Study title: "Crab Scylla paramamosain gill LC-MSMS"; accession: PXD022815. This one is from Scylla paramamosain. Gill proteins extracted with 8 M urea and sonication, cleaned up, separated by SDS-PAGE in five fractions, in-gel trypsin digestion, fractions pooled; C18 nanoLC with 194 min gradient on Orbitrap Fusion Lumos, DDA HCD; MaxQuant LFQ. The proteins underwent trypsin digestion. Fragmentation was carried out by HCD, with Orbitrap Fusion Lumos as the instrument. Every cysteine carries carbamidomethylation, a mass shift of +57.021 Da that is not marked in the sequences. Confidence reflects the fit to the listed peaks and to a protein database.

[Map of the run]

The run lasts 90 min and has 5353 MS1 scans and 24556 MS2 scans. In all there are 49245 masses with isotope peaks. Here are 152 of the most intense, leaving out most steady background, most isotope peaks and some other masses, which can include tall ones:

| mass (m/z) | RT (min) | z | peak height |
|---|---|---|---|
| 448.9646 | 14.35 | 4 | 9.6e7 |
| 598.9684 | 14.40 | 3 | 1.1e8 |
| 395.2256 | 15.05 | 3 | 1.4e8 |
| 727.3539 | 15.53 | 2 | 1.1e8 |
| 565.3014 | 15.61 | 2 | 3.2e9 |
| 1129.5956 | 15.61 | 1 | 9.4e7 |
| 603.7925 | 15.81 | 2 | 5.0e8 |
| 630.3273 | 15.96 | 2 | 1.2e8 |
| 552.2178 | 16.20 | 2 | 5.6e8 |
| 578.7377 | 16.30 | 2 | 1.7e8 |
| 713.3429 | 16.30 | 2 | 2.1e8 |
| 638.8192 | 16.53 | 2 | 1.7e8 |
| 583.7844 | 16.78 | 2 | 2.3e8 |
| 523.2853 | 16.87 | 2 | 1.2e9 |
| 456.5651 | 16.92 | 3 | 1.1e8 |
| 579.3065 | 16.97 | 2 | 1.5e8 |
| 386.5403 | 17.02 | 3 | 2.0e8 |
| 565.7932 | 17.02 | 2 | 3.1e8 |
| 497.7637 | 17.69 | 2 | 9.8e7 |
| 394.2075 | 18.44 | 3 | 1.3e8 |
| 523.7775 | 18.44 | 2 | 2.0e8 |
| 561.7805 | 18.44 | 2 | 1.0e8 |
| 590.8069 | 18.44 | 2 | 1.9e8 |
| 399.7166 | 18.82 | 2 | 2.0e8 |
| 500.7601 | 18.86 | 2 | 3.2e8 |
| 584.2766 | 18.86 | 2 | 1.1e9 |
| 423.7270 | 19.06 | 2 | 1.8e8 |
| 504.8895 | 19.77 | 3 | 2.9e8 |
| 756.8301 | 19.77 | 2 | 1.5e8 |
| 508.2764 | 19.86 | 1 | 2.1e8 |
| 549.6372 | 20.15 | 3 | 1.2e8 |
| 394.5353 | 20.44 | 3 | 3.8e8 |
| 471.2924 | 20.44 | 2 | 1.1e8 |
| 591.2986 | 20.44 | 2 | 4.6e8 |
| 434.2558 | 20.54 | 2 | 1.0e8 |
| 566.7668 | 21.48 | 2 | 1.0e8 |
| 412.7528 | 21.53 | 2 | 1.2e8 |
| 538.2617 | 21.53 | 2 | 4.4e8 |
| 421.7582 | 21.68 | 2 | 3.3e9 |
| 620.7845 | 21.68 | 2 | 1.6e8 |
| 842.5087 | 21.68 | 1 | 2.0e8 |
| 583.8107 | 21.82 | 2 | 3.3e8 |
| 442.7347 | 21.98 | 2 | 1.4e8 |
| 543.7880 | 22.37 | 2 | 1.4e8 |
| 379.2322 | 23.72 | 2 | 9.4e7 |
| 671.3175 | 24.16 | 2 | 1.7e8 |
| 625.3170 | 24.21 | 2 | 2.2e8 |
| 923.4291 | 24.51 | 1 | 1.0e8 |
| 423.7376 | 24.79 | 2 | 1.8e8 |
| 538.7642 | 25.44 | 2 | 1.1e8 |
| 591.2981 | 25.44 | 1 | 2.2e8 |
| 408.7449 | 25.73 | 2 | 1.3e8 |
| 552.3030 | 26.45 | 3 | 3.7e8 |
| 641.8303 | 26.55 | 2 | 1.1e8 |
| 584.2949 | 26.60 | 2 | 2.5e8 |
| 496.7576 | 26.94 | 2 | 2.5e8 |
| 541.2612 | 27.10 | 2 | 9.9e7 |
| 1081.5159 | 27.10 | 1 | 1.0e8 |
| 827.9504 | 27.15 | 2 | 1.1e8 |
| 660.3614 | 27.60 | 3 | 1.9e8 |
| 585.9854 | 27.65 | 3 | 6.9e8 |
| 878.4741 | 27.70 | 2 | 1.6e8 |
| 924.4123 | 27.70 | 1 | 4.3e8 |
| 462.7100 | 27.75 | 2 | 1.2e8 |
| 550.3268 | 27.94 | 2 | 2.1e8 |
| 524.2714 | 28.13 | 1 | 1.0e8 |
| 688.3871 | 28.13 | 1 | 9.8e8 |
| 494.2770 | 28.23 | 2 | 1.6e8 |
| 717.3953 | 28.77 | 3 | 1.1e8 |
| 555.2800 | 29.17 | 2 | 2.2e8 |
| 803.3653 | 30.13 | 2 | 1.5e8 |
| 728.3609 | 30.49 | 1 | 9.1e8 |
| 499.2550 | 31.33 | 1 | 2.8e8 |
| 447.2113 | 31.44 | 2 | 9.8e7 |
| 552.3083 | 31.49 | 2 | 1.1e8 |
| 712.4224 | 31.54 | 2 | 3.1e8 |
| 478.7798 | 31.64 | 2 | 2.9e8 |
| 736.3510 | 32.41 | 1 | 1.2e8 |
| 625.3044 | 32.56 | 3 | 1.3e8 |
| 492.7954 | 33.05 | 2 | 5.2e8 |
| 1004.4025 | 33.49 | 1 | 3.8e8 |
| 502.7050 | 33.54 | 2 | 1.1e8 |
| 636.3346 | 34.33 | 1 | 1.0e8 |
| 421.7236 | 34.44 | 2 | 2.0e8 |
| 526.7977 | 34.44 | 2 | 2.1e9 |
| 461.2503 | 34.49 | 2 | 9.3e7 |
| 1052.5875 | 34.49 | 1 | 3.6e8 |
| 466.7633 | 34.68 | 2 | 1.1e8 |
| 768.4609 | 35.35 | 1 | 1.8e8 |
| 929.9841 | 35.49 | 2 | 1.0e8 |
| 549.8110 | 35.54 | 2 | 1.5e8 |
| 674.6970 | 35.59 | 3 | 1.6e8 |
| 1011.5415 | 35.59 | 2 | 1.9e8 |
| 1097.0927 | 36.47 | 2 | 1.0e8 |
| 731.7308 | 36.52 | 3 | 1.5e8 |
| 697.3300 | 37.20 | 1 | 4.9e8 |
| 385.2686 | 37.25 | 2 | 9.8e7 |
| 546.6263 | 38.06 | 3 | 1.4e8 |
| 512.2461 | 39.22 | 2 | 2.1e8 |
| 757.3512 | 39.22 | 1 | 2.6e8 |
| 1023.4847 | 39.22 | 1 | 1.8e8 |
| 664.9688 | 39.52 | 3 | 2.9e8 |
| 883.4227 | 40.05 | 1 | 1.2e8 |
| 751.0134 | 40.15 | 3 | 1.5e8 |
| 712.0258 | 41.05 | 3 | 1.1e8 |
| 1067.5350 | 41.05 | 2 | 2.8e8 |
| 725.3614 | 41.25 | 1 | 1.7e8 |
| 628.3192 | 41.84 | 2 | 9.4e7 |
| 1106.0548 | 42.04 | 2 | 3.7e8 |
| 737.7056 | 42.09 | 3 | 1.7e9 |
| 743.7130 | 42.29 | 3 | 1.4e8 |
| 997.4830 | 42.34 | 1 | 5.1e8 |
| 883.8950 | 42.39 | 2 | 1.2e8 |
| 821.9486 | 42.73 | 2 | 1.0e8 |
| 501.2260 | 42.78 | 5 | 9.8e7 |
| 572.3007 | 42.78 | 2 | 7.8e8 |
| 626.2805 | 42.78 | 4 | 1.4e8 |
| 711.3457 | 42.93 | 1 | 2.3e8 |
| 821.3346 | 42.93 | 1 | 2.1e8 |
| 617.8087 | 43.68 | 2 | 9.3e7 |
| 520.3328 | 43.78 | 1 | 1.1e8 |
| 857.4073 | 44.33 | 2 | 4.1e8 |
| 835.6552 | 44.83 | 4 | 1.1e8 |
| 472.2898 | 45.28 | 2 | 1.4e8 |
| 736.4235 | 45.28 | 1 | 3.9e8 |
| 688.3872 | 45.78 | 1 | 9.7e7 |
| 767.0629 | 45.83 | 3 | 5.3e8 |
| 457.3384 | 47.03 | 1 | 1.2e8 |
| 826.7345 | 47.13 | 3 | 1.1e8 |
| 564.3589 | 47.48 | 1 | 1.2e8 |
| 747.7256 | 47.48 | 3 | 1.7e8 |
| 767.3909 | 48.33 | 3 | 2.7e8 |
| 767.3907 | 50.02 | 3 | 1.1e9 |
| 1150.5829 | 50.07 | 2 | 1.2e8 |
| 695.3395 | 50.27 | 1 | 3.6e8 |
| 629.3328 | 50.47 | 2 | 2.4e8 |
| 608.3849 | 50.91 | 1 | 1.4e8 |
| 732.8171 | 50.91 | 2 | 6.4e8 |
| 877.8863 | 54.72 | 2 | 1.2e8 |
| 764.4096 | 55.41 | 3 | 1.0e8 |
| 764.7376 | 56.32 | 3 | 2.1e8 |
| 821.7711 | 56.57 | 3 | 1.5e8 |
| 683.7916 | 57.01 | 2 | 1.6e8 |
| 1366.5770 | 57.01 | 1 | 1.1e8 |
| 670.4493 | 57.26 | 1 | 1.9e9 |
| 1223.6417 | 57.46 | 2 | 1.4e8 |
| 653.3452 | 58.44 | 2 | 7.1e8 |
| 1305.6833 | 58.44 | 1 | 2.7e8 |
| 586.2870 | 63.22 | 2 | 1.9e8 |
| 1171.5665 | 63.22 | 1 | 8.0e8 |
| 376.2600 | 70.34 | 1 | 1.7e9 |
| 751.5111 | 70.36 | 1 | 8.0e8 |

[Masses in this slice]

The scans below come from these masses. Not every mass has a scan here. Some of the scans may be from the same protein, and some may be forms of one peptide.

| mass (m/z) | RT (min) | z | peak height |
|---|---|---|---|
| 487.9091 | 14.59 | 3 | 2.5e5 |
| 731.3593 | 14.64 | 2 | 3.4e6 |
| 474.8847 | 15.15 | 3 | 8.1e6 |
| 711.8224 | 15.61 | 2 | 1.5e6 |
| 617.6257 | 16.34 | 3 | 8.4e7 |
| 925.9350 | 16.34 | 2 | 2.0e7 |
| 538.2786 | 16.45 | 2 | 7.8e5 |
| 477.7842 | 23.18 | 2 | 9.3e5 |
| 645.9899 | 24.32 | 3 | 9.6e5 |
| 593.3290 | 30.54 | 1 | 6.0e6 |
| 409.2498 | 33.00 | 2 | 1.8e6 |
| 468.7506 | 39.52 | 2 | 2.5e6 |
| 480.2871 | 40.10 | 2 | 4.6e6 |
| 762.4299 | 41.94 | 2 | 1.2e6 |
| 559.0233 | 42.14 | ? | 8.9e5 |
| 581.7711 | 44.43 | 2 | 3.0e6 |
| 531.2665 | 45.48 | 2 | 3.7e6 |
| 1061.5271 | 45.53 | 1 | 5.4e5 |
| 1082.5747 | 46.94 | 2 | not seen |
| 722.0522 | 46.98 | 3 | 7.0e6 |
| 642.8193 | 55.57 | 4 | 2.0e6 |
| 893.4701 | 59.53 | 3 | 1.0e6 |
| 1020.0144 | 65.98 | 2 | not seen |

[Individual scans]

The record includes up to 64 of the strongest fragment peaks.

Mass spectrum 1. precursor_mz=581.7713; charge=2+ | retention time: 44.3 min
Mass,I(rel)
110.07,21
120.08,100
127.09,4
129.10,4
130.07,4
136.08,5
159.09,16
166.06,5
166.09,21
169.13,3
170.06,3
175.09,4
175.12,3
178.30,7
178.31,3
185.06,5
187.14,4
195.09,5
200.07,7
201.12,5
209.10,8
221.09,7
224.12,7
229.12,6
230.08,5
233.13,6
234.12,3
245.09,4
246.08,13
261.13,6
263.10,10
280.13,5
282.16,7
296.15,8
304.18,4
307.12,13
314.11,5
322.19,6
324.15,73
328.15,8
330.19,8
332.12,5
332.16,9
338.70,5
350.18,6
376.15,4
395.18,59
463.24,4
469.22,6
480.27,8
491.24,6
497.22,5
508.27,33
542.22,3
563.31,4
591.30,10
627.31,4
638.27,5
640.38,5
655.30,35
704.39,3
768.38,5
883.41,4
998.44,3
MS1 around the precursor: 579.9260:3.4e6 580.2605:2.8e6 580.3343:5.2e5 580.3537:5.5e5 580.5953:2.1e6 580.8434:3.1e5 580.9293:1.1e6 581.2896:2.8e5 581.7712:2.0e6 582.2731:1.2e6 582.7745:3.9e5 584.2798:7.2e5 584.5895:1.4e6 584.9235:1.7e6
Best match: WHAIM(+15.99)IDNF
Match probability: 0.99
Competing matches: none found
Protein: Tyrosinase copper-binding domain-containing protein (O3P69_004987, A0AAW0UCQ1)
Annotation:
110.07 imm. H
120.08 imm. F
159.09 imm. W
166.09 y1
201.12 ID-CO internal
209.10 HA internal
229.12 ID internal
230.08 DN internal
233.13 IM(+15.99)-CO internal
261.13 IM(+15.99) internal
263.10 y2-NH3
280.13 y2
322.19 HAI internal
324.15 b2
328.15 b5^2+
332.16 AIM(+15.99) internal
376.15 M(+15.99)ID internal
395.18 b3
469.22 HAIM(+15.99) internal
480.27 a4
508.27 b4
591.30 b5-CH4SO
627.31 a5
655.30 b5
704.39 b6-CH4SO
768.38 b6
883.41 b7

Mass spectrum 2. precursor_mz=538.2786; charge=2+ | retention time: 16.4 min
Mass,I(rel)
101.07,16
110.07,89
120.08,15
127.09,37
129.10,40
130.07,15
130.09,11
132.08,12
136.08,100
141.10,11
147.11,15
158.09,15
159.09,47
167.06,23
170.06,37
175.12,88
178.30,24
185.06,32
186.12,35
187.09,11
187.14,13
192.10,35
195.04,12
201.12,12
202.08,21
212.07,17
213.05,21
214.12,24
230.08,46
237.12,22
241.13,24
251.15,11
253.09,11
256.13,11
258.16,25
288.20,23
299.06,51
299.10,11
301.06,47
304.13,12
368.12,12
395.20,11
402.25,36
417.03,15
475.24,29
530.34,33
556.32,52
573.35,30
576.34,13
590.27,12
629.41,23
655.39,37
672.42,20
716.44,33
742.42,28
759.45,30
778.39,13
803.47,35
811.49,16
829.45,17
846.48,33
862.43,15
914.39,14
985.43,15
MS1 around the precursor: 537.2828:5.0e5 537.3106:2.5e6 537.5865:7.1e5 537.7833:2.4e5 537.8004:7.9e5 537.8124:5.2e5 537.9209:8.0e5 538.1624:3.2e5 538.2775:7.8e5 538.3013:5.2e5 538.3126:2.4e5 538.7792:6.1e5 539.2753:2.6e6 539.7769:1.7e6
Best match: DNSSVK(+43.01)NLR
Match probability: 0.90
Competing matches: none found
Protein: Phospholipase B-like (O3P69_020097, A0AAW0TJR1)
Annotation:
158.09 y1-NH3
175.12 y1
202.08 a2
212.07 b2-H2O
213.05 b2-NH3
230.08 b2
288.20 y2
299.10 b3-H2O
402.25 y3
556.32 y4-NH3
573.35 y4
655.39 y5-NH3
672.42 y5
742.42 y6-NH3
759.45 y6
829.45 y7-NH3
846.48 y7

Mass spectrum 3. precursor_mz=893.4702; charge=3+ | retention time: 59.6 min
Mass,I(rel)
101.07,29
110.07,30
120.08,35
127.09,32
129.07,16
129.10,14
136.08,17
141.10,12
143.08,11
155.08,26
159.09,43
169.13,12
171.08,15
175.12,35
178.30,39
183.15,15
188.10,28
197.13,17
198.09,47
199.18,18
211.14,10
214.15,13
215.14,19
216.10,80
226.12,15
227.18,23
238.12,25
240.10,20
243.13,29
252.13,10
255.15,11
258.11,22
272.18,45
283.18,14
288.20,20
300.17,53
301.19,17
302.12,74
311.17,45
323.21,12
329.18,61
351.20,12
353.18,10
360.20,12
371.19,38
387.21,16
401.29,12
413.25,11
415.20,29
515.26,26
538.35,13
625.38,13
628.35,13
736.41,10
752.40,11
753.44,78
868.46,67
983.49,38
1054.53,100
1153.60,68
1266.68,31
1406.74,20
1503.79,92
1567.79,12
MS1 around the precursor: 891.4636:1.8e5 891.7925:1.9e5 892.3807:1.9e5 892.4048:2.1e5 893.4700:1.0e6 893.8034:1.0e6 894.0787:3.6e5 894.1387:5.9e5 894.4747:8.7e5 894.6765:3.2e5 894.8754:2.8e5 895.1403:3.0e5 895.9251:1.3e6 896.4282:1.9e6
Best match: NTLWILEQLPGM(+15.99)IVADDQSHILR
Match probability: 0.98
Competing matches: none found
Protein: Phospholipase B-like (O3P69_020097, A0AAW0TJR1)
Annotation:
101.07 imm. Q
110.07 imm. H
127.09 PG-CO internal
155.08 PG internal
159.09 imm. W
175.12 y1
183.15 LP-CO internal
188.10 a2
197.13 TL-H2O internal
198.09 b2-H2O
199.18 IL-CO internal
211.14 LP internal
215.14 TL internal
216.10 b2
227.18 IL internal
240.10 EQ-H2O internal
243.13 LE internal
258.11 EQ internal
272.18 LW-CO internal
288.20 y2
300.17 LW internal
301.19 a3
302.12 PGM(+15.99) internal
311.17 b3-H2O
329.18 b3
353.18 LEQ-H2O internal
360.20 M(+15.99)IV internal
371.19 LEQ internal
401.29 y3
413.25 LWI internal
415.20 LPGM(+15.99) internal
515.26 b4
538.35 y4
625.38 y5
628.35 b5
736.41 y6-NH3
753.44 y6
868.46 y7
983.49 y8
1054.53 y9
1153.60 y10
1266.68 y11
1406.74 y13-CH4SO
1503.79 y14-CH4SO
1567.79 y14

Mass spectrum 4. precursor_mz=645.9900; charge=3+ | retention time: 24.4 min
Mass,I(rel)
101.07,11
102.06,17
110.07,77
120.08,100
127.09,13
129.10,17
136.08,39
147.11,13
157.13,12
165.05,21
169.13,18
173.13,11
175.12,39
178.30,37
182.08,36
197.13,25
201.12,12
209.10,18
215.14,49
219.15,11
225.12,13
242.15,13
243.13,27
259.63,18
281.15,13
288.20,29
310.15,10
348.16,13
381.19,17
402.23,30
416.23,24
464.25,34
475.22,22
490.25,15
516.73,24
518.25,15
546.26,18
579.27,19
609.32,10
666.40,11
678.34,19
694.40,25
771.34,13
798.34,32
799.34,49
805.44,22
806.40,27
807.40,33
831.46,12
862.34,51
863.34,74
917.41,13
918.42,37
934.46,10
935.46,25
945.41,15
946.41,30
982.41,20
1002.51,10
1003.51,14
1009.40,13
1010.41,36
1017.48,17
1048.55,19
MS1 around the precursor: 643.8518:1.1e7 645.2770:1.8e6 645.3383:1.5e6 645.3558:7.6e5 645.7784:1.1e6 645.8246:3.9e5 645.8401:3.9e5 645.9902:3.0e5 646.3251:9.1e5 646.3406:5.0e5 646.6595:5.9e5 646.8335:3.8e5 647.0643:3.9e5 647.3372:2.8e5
Best match: HATAHVN(+0.98)GQDVPVYDAIK
Match probability: 0.85
Competing matches: none of these [0.15]
Protein: Malate dehydrogenase (O3P69_013232, A0AAW0TZ56)
Annotation:
101.07 imm. Q
110.07 imm. H
129.10 y1-H2O
136.08 imm. Y
147.11 y1
209.10 b2
259.63 b5^2+
310.15 b3
381.19 b4
490.25 a5
516.73 b10^2+
518.25 b5
609.32 y5
805.44 y7
917.41 b9
1002.51 y9-NH3

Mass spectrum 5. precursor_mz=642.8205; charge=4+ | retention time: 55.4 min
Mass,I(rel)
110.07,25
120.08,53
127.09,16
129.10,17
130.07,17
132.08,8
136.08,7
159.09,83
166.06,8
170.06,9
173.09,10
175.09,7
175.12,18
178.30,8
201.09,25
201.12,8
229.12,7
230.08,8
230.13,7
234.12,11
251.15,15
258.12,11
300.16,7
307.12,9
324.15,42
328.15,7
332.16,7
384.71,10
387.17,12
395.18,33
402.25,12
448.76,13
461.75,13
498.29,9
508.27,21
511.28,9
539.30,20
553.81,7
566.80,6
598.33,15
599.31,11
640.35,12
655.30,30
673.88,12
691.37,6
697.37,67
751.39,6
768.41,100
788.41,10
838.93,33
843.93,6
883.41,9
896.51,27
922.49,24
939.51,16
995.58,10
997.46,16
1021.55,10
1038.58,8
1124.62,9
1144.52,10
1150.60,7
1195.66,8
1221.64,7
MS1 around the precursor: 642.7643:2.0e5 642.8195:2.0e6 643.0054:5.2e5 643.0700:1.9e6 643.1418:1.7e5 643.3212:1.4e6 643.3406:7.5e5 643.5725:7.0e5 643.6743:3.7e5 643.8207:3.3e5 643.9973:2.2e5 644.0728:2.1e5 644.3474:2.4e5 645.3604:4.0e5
Best match: unknown

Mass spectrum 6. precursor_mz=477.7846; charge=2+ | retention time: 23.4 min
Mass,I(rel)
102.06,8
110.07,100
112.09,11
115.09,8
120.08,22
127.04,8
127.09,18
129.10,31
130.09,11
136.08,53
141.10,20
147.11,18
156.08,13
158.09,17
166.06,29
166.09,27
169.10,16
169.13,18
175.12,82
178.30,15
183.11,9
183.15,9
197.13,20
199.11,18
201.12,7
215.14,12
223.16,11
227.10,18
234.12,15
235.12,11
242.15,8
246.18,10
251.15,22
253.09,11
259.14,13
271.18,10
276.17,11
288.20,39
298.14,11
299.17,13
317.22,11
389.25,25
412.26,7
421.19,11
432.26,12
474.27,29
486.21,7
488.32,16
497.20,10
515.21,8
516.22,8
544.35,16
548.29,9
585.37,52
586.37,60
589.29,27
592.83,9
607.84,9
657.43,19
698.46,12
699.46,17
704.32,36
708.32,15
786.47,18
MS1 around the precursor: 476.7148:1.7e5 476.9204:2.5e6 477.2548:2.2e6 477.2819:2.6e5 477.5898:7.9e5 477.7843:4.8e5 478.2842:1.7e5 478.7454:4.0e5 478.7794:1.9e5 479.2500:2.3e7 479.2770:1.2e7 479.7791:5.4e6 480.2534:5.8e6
Best match: APELGAVAVK
Match probability: 0.90
Competing matches: none found
Protein: acetyl-CoA C-acetyltransferase (O3P69_011092, A0AAW0STC3)
Annotation:
102.06 imm. E
129.10 y1-H2O
130.09 y1-NH3
141.10 a2
147.11 y1
169.10 b2
246.18 y2
298.14 b3
317.22 y3
544.35 y6
657.43 y7
786.47 y8

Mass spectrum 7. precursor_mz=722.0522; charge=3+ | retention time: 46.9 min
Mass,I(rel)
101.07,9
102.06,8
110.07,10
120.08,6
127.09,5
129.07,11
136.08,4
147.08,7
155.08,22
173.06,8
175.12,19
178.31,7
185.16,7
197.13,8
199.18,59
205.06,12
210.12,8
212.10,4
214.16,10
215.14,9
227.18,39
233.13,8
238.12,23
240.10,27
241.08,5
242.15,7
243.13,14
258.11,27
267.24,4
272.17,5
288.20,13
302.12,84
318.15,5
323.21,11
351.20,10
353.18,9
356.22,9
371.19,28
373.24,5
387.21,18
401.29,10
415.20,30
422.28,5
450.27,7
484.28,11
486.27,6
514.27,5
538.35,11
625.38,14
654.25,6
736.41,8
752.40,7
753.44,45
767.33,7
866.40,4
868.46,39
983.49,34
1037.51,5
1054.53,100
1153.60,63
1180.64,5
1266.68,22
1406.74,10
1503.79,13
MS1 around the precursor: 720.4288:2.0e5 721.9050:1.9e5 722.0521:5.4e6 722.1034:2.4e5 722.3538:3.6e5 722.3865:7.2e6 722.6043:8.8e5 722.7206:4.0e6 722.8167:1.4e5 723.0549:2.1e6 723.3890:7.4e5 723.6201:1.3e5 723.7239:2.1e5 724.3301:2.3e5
Compared with scan 3, the neutral mass is about 514.25 Da lighter. Shared peaks include that scan's y4, y5, y6, y7, y8, y9, y10 and y11.
Best match: ILEQLPGM(+15.99)IVADDQSHILR
Match probability: 0.85
Competing matches: ILEQLP(+15.99)GMIVADDQSHILR [0.10]
The peaks do not settle the modification site.
Protein: Phospholipase B-like (O3P69_020097, A0AAW0TJR1)
Annotation, taking the likeliest candidate:
101.07 imm. Q
102.06 imm. E
110.07 imm. H
127.09 PG-CO internal
155.08 PG internal
175.12 y1
199.18 a2
205.06 GM(+15.99) internal
214.16 QL-CO internal
215.14 LE-CO internal
227.18 b2
240.10 EQ-H2O internal
242.15 QL internal
243.13 LE internal
258.11 EQ internal
288.20 y2
302.12 PGM(+15.99) internal
318.15 GM(+15.99)I internal
353.18 LEQ-H2O internal
356.22 b3
371.19 LEQ internal
401.29 y3
415.20 LPGM(+15.99) internal
484.28 b4
514.27 PGM(+15.99)IV internal
538.35 y4
625.38 y5
736.41 y6-NH3
753.44 y6
868.46 y7
983.49 y8
1037.51 y9-NH3
1054.53 y9
1153.60 y10
1266.68 y11
1406.74 y13-CH4SO
1503.79 y14-CH4SO

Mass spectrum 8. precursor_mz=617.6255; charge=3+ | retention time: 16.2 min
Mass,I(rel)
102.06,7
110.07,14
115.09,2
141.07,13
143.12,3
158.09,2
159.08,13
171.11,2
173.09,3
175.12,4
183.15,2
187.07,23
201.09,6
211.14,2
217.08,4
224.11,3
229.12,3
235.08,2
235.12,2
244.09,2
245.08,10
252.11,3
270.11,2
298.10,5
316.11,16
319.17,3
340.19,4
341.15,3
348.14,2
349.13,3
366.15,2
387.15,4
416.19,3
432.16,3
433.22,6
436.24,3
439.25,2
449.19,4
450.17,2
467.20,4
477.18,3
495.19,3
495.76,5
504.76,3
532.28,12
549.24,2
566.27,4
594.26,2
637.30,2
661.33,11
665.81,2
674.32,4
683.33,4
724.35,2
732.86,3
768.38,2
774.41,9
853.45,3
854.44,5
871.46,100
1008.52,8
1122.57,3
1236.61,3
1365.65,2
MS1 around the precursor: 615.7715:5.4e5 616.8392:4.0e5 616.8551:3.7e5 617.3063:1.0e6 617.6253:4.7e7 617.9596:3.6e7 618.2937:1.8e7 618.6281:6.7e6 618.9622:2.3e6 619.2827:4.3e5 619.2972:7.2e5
Best match: ADEAVENNHPLEVNSGR
Match probability: 0.99
Competing matches: none found
Protein: Tyrosinase copper-binding domain-containing protein (O3P69_004987, A0AAW0UCQ1)
Annotation:
102.06 imm. E
110.07 imm. H
143.12 AV-CO internal
158.09 y1-NH3
159.08 a2
171.11 AV internal
173.09 EA-CO internal
175.12 y1
183.15 PL-CO internal
187.07 b2
201.09 EA internal
211.14 PL internal
217.08 DE-CO internal
224.11 NH-CO internal
229.12 VE internal
235.12 HP internal
244.09 EN internal
245.08 DE internal
252.11 NH internal
298.10 b3-H2O
316.11 b3
319.17 y3
340.19 PLE internal
366.15 NNH internal
387.15 b4
416.19 y4-NH3
433.22 y4
436.24 y8^2+
439.25 PLEV internal
495.19 ENNH internal
495.76 y9-H2O^2+
504.76 y9^2+
532.28 y5
661.33 y6
674.32 y12-H2O^2+
683.33 y12^2+
724.35 y13-NH3^2+
732.86 y13^2+
768.38 y14^2+
774.41 y7
853.45 y8-H2O
854.44 y8-NH3
871.46 y8
1008.52 y9
1122.57 y10
1236.61 y11
1365.65 y12

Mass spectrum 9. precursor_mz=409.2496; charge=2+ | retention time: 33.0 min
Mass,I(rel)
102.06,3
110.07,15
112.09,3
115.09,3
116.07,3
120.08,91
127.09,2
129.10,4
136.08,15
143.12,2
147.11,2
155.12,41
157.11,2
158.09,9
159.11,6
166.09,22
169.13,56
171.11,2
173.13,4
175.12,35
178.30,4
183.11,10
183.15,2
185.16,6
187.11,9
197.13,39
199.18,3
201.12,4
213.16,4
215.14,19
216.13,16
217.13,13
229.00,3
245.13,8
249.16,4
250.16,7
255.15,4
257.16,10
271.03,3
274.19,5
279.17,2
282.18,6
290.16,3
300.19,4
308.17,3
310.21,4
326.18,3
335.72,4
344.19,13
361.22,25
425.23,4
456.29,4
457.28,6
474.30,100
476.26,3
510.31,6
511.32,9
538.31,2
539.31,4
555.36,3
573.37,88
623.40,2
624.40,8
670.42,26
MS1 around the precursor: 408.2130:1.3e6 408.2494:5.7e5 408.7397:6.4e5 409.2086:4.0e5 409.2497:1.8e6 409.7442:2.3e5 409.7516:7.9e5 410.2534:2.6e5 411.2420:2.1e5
Best match: FPVISVR
Match probability: 0.99
Competing matches: none found
Protein: Phospholipase B-like (O3P69_020097, A0AAW0TJR1)
Annotation:
112.09 imm. R-NH3
120.08 imm. F
157.11 y1-H2O
158.09 y1-NH3
159.11 SV-CO internal
169.13 PV-CO internal
173.13 IS-CO internal
175.12 y1
183.11 IS-H2O internal
185.16 VI-CO internal
187.11 SV internal
197.13 PV internal
201.12 IS internal
213.16 VI internal
217.13 a2
245.13 b2
257.16 y2-NH3
274.19 y2
282.18 VIS-H2O internal
300.19 VIS internal
310.21 PVI internal
326.18 b3-H2O
335.72 y6^2+
344.19 b3
361.22 y3
456.29 y4-H2O
457.28 b4
474.30 y4
555.36 y5-H2O
573.37 y5
670.42 y6

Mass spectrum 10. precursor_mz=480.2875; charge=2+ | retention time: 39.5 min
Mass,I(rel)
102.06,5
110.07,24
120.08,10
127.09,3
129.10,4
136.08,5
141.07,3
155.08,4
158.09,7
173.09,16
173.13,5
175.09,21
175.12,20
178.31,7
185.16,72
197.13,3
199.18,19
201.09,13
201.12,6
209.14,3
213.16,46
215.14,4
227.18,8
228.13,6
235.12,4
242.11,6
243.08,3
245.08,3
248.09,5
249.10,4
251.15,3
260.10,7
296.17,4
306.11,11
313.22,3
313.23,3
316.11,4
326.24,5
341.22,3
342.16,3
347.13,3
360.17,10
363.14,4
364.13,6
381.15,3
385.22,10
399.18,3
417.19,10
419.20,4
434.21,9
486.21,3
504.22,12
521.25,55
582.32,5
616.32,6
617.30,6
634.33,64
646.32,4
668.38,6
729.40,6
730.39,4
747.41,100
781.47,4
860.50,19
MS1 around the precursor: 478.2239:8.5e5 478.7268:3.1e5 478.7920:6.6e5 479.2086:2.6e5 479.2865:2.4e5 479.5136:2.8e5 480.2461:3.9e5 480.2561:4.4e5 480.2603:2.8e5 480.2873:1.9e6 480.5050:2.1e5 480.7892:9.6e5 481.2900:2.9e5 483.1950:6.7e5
Best match: VLLISCVR
Match probability: 0.95
Competing matches: none found
Protein: alpha-glucosidase (O3P69_009937, A0AAW0SNV8)
Annotation:
158.09 y1-NH3
173.13 IS-CO internal
175.12 y1
185.16 a2
199.18 LL-CO internal
201.12 IS internal
213.16 b2
227.18 LL internal
260.10 CV internal
326.24 b3
347.13 SCV internal
417.19 y3-NH3
434.21 y3
504.22 y4-NH3
521.25 y4
616.32 y5-H2O
617.30 y5-NH3
634.33 y5
668.38 b6-H2O
729.40 y6-H2O
730.39 y6-NH3
747.41 y6
860.50 y7

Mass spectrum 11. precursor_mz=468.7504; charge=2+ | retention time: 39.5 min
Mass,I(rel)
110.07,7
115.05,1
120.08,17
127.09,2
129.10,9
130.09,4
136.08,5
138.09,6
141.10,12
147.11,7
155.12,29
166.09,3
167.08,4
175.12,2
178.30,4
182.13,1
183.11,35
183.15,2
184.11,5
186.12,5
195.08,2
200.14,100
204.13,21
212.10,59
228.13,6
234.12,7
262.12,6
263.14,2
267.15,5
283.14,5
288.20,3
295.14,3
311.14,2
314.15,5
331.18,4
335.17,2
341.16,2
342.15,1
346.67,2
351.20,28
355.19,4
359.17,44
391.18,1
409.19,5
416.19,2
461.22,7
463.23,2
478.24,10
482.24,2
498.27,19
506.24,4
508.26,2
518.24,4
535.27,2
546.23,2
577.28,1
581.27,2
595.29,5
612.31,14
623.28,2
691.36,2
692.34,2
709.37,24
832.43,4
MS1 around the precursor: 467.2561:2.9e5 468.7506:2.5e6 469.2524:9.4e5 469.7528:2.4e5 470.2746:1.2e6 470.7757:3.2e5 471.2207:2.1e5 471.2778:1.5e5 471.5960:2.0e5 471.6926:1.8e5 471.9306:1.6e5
Best match: NLPNFFGK
Match probability: 0.99
Competing matches: none found
Protein: Tyrosinase copper-binding domain-containing protein (O3P69_004987, A0AAW0UCQ1)
Annotation:
120.08 imm. F
129.10 y1-H2O
130.09 y1-NH3
147.11 y1
184.11 PN-CO internal
186.12 y2-H2O
200.14 a2
204.13 y2
212.10 PN internal
228.13 b2
234.12 NF-CO internal
262.12 NF internal
267.15 FF-CO internal
295.14 FF internal
346.67 y6-NH3^2+
351.20 y3
355.19 y6^2+
359.17 PNF internal
409.19 NFF internal
498.27 y4
506.24 PNFF internal
595.29 y5-NH3
612.31 y5
692.34 y6-NH3
709.37 y6

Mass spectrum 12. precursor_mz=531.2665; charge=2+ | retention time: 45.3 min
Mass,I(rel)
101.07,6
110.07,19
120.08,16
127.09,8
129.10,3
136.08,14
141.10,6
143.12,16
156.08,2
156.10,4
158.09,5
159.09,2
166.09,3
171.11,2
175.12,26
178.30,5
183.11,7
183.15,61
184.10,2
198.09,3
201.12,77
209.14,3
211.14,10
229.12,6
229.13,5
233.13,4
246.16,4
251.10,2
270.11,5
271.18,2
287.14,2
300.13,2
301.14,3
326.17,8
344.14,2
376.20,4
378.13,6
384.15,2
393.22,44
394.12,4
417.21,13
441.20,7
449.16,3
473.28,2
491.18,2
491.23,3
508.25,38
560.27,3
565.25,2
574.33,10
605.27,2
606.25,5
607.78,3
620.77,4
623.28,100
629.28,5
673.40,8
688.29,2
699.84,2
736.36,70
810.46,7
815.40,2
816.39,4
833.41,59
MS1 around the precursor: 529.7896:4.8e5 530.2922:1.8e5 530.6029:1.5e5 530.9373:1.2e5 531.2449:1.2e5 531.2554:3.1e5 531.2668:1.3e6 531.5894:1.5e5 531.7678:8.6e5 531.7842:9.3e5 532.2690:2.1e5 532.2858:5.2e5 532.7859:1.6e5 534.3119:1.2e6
Best match: DLPIDDFAR
Match probability: 0.99
Competing matches: none found
Protein: Malate dehydrogenase (O3P69_013232, A0AAW0TZ56)
Annotation:
120.08 imm. F
158.09 y1-NH3
175.12 y1
183.15 LP-CO internal
201.12 a2
211.14 LP internal
229.12 b2
229.13 y2-NH3
246.16 y2
326.17 b3
344.14 IDD internal
376.20 y3-NH3
378.13 DDF internal
393.22 y3
417.21 y7^2+
441.20 PIDD internal
449.16 DDFA internal
491.23 y4-NH3
508.25 y4
605.27 y5-H2O
606.25 y5-NH3
623.28 y5
736.36 y6
815.40 y7-H2O
833.41 y7

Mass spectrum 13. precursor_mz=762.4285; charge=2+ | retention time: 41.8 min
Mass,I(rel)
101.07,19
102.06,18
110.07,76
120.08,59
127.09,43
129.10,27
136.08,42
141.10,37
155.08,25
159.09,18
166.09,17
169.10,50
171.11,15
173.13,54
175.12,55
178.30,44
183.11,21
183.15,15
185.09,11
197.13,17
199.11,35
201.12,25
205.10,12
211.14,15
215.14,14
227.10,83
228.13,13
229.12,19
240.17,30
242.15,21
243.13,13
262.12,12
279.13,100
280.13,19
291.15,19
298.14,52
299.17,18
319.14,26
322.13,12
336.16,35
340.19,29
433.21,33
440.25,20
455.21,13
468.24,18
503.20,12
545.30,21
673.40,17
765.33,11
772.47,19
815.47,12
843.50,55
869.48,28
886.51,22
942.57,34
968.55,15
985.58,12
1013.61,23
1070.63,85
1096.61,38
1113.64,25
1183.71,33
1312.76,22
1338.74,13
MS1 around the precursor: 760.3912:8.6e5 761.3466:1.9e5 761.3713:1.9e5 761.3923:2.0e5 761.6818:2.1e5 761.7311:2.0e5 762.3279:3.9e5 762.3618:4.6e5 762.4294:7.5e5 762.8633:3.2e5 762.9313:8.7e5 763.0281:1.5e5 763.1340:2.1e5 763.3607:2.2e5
Best match: unidentified

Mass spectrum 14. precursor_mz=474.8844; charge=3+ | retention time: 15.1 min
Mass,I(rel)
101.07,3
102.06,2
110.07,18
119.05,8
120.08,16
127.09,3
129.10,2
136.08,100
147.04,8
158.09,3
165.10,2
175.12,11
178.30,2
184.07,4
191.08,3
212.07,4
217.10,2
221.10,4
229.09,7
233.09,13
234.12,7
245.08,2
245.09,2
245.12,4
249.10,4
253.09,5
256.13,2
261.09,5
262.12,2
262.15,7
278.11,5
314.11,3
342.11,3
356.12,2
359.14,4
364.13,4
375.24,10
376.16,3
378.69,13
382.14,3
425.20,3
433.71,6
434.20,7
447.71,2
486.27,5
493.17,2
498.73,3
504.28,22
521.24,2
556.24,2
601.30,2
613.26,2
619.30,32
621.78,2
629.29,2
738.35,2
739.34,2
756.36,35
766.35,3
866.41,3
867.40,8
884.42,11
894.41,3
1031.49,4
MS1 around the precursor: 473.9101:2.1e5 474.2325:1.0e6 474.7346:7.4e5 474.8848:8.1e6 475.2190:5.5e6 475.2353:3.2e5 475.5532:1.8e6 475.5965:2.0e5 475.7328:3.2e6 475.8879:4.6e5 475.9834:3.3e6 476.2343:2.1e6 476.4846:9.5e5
Best match: YNNFQHDELSR
Match probability: 0.99
Competing matches: none found
Protein: Phospholipase B-like (O3P69_020097, A0AAW0TJR1)
Annotation:
101.07 imm. Q
102.06 imm. E
110.07 imm. H
120.08 imm. F
136.08 imm. Y
158.09 y1-NH3
175.12 y1
229.09 NN internal
234.12 NF-CO internal
245.08 DE internal
245.12 y2-NH3
253.09 HD internal
261.09 b2-NH3
262.12 NF internal
262.15 y2
278.11 b2
364.13 HDE-H2O internal
375.24 y3
376.16 NNF internal
378.69 y6^2+
382.14 HDE internal
433.71 y7-H2O^2+
434.20 y7-NH3^2+
486.27 y4-H2O
504.28 y4
601.30 y5-H2O
619.30 y5
621.78 y10-NH3^2+
738.35 y6-H2O
739.34 y6-NH3
756.36 y6
866.41 y7-H2O
867.40 y7-NH3
884.42 y7
1031.49 y8

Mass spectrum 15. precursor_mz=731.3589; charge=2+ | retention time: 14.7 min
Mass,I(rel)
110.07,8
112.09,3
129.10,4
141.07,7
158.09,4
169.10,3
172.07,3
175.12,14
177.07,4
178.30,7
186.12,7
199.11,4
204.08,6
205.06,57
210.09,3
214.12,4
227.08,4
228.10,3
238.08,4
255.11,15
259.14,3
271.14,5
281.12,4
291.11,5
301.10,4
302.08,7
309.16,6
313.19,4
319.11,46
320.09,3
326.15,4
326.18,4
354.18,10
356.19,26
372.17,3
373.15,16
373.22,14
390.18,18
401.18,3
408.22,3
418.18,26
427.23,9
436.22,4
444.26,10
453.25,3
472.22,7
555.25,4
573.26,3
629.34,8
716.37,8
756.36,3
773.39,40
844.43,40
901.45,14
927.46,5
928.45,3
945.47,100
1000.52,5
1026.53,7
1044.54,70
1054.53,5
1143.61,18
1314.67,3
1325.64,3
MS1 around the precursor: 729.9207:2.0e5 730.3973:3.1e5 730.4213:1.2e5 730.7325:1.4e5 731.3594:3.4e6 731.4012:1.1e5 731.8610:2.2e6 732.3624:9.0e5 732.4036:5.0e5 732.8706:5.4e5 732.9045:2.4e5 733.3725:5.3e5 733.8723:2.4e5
Best match: M(+15.99)GNVVTAGSGQAPTR
Match probability: 0.99
Competing matches: none found
Protein: acetyl-CoA C-acetyltransferase (O3P69_011092, A0AAW0STC3)
Annotation:
112.09 imm. R-NH3
141.07 b2-CH4SO
158.09 y1-NH3
169.10 AP internal
172.07 GN internal
175.12 y1
177.07 a2
186.12 NV-CO internal
199.11 PT internal
205.06 b2
214.12 NV internal
255.11 b3-CH4SO
259.14 y2-NH3
271.14 GNV internal
291.11 a3
301.10 b3-H2O
302.08 b3-NH3
313.19 NVV internal
319.11 b3
354.18 b4-CH4SO
356.19 y3-NH3
373.22 y3
390.18 a4
418.18 b4
427.23 y4-NH3
444.26 y4
453.25 b5-CH4SO
629.34 y6
716.37 y7
756.36 y8-NH3
773.39 y8
844.43 y9
927.46 y10-H2O
928.45 y10-NH3
945.47 y10
1026.53 y11-H2O
1044.54 y11
1143.61 y12
1314.67 y14

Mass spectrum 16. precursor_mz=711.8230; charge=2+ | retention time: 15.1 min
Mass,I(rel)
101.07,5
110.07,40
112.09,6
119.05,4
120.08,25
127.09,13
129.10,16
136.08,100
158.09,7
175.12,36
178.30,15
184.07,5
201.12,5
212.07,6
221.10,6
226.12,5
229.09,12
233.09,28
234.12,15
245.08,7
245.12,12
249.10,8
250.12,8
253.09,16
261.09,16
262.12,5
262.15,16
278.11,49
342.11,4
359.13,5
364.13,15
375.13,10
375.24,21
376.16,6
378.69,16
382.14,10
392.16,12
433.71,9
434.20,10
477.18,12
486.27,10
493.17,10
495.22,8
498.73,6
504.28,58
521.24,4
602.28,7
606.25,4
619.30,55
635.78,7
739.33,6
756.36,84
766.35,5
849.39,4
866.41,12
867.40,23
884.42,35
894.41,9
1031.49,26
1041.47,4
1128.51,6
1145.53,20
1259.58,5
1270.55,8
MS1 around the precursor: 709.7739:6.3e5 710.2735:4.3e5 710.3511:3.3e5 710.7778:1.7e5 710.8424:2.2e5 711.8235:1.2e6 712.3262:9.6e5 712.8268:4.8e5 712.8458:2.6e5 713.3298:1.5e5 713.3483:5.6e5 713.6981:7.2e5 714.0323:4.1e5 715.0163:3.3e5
Same neutral mass as scan 14, in a different charge state and at about the same time. Recurring here: that scan's y2, y3, y4, y5, y6, y6^2+, y7 and y8.
Best match: YNNFQHDELSR
Match probability: 0.99
Competing matches: none found
Protein: Phospholipase B-like (O3P69_020097, A0AAW0TJR1)
Annotation:
101.07 imm. Q
110.07 imm. H
112.09 imm. R-NH3
120.08 imm. F
136.08 imm. Y
158.09 y1-NH3
175.12 y1
201.12 LS internal
229.09 NN internal
234.12 NF-CO internal
245.08 DE internal
245.12 y2-NH3
250.12 a2
253.09 HD internal
261.09 b2-NH3
262.12 NF internal
262.15 y2
278.11 b2
364.13 HDE-H2O internal
375.13 b3-NH3
375.24 y3
376.16 NNF internal
378.69 y6^2+
382.14 HDE internal
392.16 b3
433.71 y7-H2O^2+
434.20 y7-NH3^2+
486.27 y4-H2O
495.22 HDEL internal
504.28 y4
602.28 y5-NH3
619.30 y5
739.33 y6-NH3
756.36 y6
866.41 y7-H2O
867.40 y7-NH3
884.42 y7
1031.49 y8
1128.51 y9-NH3
1145.53 y9
1259.58 y10

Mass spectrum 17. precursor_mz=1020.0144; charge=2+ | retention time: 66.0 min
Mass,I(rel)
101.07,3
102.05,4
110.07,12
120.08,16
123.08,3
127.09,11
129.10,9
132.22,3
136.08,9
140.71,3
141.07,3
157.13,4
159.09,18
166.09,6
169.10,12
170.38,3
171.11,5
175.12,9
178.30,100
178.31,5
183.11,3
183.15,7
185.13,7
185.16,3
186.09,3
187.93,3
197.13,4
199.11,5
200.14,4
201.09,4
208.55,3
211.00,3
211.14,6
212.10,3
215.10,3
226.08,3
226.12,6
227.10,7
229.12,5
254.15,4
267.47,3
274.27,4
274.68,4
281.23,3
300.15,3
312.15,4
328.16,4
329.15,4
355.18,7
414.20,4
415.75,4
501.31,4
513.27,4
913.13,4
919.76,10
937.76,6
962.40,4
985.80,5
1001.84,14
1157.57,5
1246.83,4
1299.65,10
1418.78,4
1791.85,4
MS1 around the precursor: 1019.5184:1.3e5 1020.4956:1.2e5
Best match: no peptide assigned

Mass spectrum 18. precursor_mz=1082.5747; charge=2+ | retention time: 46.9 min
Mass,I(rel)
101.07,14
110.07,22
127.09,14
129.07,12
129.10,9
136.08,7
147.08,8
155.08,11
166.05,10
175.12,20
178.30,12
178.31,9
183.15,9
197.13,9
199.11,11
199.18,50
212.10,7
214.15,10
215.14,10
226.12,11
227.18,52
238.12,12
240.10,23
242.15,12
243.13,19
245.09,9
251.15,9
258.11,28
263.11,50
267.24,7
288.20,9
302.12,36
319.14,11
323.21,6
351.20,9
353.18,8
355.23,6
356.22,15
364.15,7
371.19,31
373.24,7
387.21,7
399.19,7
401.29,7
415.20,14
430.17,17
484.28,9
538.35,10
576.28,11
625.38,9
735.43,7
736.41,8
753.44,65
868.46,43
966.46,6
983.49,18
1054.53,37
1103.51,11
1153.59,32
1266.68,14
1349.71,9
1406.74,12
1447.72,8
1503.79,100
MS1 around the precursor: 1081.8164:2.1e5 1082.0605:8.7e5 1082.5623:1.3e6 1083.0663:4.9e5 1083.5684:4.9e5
The same neutral mass as scan 7, at another charge and at about the same time. Recurring here: scan 7's y4, y5, y6, y7, y8, y9, y10 and y11.
Best match: ILEQLPGM(+15.99)IVADDQSHILR
Match probability: 0.95
Competing matches: none found
Protein: Phospholipase B-like (O3P69_020097, A0AAW0TJR1)
Annotation:
101.07 imm. Q
110.07 imm. H
175.12 y1
199.18 a2
227.18 b2
288.20 y2
302.12 PGM(+15.99) internal
353.18 LEQ-H2O internal
356.22 b3
371.19 LEQ internal
401.29 y3
415.20 LPGM(+15.99) internal
484.28 b4
538.35 y4
625.38 y5
735.43 y6-H2O
736.41 y6-NH3
753.44 y6
868.46 y7
966.46 y8-NH3
983.49 y8
1054.53 y9
1153.59 y10
1266.68 y11
1349.71 y12-CH4SO
1406.74 y13-CH4SO
1503.79 y14-CH4SO

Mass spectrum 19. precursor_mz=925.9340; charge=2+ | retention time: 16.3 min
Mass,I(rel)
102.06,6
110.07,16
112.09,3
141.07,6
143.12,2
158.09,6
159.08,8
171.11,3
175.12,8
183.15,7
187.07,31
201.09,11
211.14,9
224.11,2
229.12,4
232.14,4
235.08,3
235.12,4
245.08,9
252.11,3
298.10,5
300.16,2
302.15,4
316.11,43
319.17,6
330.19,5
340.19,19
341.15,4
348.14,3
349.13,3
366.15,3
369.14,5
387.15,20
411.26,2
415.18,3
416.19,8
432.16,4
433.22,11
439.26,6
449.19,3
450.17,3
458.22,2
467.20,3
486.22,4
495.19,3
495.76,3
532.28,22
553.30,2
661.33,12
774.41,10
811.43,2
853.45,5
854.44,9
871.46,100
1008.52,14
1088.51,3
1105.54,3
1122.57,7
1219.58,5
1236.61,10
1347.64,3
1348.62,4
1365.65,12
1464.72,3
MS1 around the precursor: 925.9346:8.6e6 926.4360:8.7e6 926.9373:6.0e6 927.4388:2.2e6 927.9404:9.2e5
The same neutral mass as scan 8, at another charge and at about the same time. Recurring here: scan 8's y5, y6, y7, y8, y9, y10, y11 and y12.
Best match: ADEAVENNHPLEVNSGR
Match probability: 0.99
Competing matches: none found
Protein: Tyrosinase copper-binding domain-containing protein (O3P69_004987, A0AAW0UCQ1)
Annotation:
102.06 imm. E
110.07 imm. H
112.09 imm. R-NH3
143.12 AV-CO internal
158.09 y1-NH3
159.08 a2
171.11 AV internal
175.12 y1
183.15 PL-CO internal
187.07 b2
201.09 EA internal
211.14 PL internal
224.11 NH-CO internal
229.12 VE internal
232.14 y2
235.12 HP internal
245.08 DE internal
252.11 NH internal
298.10 b3-H2O
300.16 EAV internal
302.15 y3-NH3
316.11 b3
319.17 y3
340.19 PLE internal
366.15 NNH internal
369.14 b4-H2O
387.15 b4
415.18 DEAV internal
416.19 y4-NH3
433.22 y4
439.26 PLEV internal
458.22 a5
486.22 b5
495.19 ENNH internal
495.76 y9-H2O^2+
532.28 y5
553.30 PLEVN internal
661.33 y6
774.41 y7
853.45 y8-H2O
854.44 y8-NH3
871.46 y8
1008.52 y9
1105.54 y10-NH3
1122.57 y10
1219.58 y11-NH3
1236.61 y11
1347.64 y12-H2O
1348.62 y12-NH3
1365.65 y12
1464.72 y13

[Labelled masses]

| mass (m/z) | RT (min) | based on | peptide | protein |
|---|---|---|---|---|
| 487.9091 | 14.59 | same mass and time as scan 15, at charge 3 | M(+15.99)GNVVTAGSGQAPTR | acetyl-CoA C-acetyltransferase (A0AAW0STC3) |
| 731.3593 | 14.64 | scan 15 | M(+15.99)GNVVTAGSGQAPTR | acetyl-CoA C-acetyltransferase (A0AAW0STC3) |
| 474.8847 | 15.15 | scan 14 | YNNFQHDELSR | Phospholipase B-like (A0AAW0TJR1) |
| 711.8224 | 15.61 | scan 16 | YNNFQHDELSR | Phospholipase B-like (A0AAW0TJR1) |
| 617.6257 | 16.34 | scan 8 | ADEAVENNHPLEVNSGR | Tyrosinase copper-binding domain-containing protein (A0AAW0UCQ1) |
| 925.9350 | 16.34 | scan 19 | ADEAVENNHPLEVNSGR | Tyrosinase copper-binding domain-containing protein (A0AAW0UCQ1) |
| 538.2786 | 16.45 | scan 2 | DNSSVK(+43.01)NLR | Phospholipase B-like (A0AAW0TJR1) |
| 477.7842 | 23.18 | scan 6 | APELGAVAVK | acetyl-CoA C-acetyltransferase (A0AAW0STC3) |
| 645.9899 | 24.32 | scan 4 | HATAHVN(+0.98)GQDVPVYDAIK | Malate dehydrogenase (A0AAW0TZ56) |
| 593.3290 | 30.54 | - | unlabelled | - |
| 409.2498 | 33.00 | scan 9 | FPVISVR | Phospholipase B-like (A0AAW0TJR1) |
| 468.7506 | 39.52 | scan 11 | NLPNFFGK | Tyrosinase copper-binding domain-containing protein (A0AAW0UCQ1) |
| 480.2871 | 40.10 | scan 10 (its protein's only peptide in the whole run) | VLLISCVR | alpha-glucosidase (A0AAW0SNV8) (rests on one peptide) |
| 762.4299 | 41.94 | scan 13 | unlabelled | - |
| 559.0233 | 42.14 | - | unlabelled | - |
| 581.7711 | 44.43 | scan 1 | WHAIM(+15.99)IDNF | Tyrosinase copper-binding domain-containing protein (A0AAW0UCQ1) |
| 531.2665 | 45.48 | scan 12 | DLPIDDFAR | Malate dehydrogenase (A0AAW0TZ56) |
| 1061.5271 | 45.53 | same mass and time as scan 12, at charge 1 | DLPIDDFAR | Malate dehydrogenase (A0AAW0TZ56) |
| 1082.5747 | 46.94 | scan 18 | ILEQLPGM(+15.99)IVADDQSHILR | Phospholipase B-like (A0AAW0TJR1) |
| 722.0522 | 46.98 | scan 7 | ILEQLPGM(+15.99)IVADDQSHILR (site uncertain) | Phospholipase B-like (A0AAW0TJR1) |
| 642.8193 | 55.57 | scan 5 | unlabelled | - |
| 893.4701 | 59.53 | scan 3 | NTLWILEQLPGM(+15.99)IVADDQSHILR | Phospholipase B-like (A0AAW0TJR1) |
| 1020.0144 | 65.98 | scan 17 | unlabelled | - |

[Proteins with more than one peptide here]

- Scans 1, 8, 11 and 19: 3 peptides of Tyrosinase copper-binding domain-containing protein (O3P69_004987, A0AAW0UCQ1). These scans cover residues 510-518, 553-569 and 647-654 of its 664 residues.
- Scans 2, 3, 7, 9, 14, 16 and 18: 5 peptides of Phospholipase B-like (O3P69_020097, A0AAW0TJR1). These scans cover residues 361-383, 430-438, 446-456 and 546-552 of its 555 residues.
- Scans 4 and 12: 2 peptides of Malate dehydrogenase (O3P69_013232, A0AAW0TZ56). These scans cover residues 197-214 and 301-309 of its 332 residues.
- Scans 6 and 15: 2 peptides of acetyl-CoA C-acetyltransferase (O3P69_011092, A0AAW0STC3). These scans cover residues 47-56 and 74-88 of its 507 residues.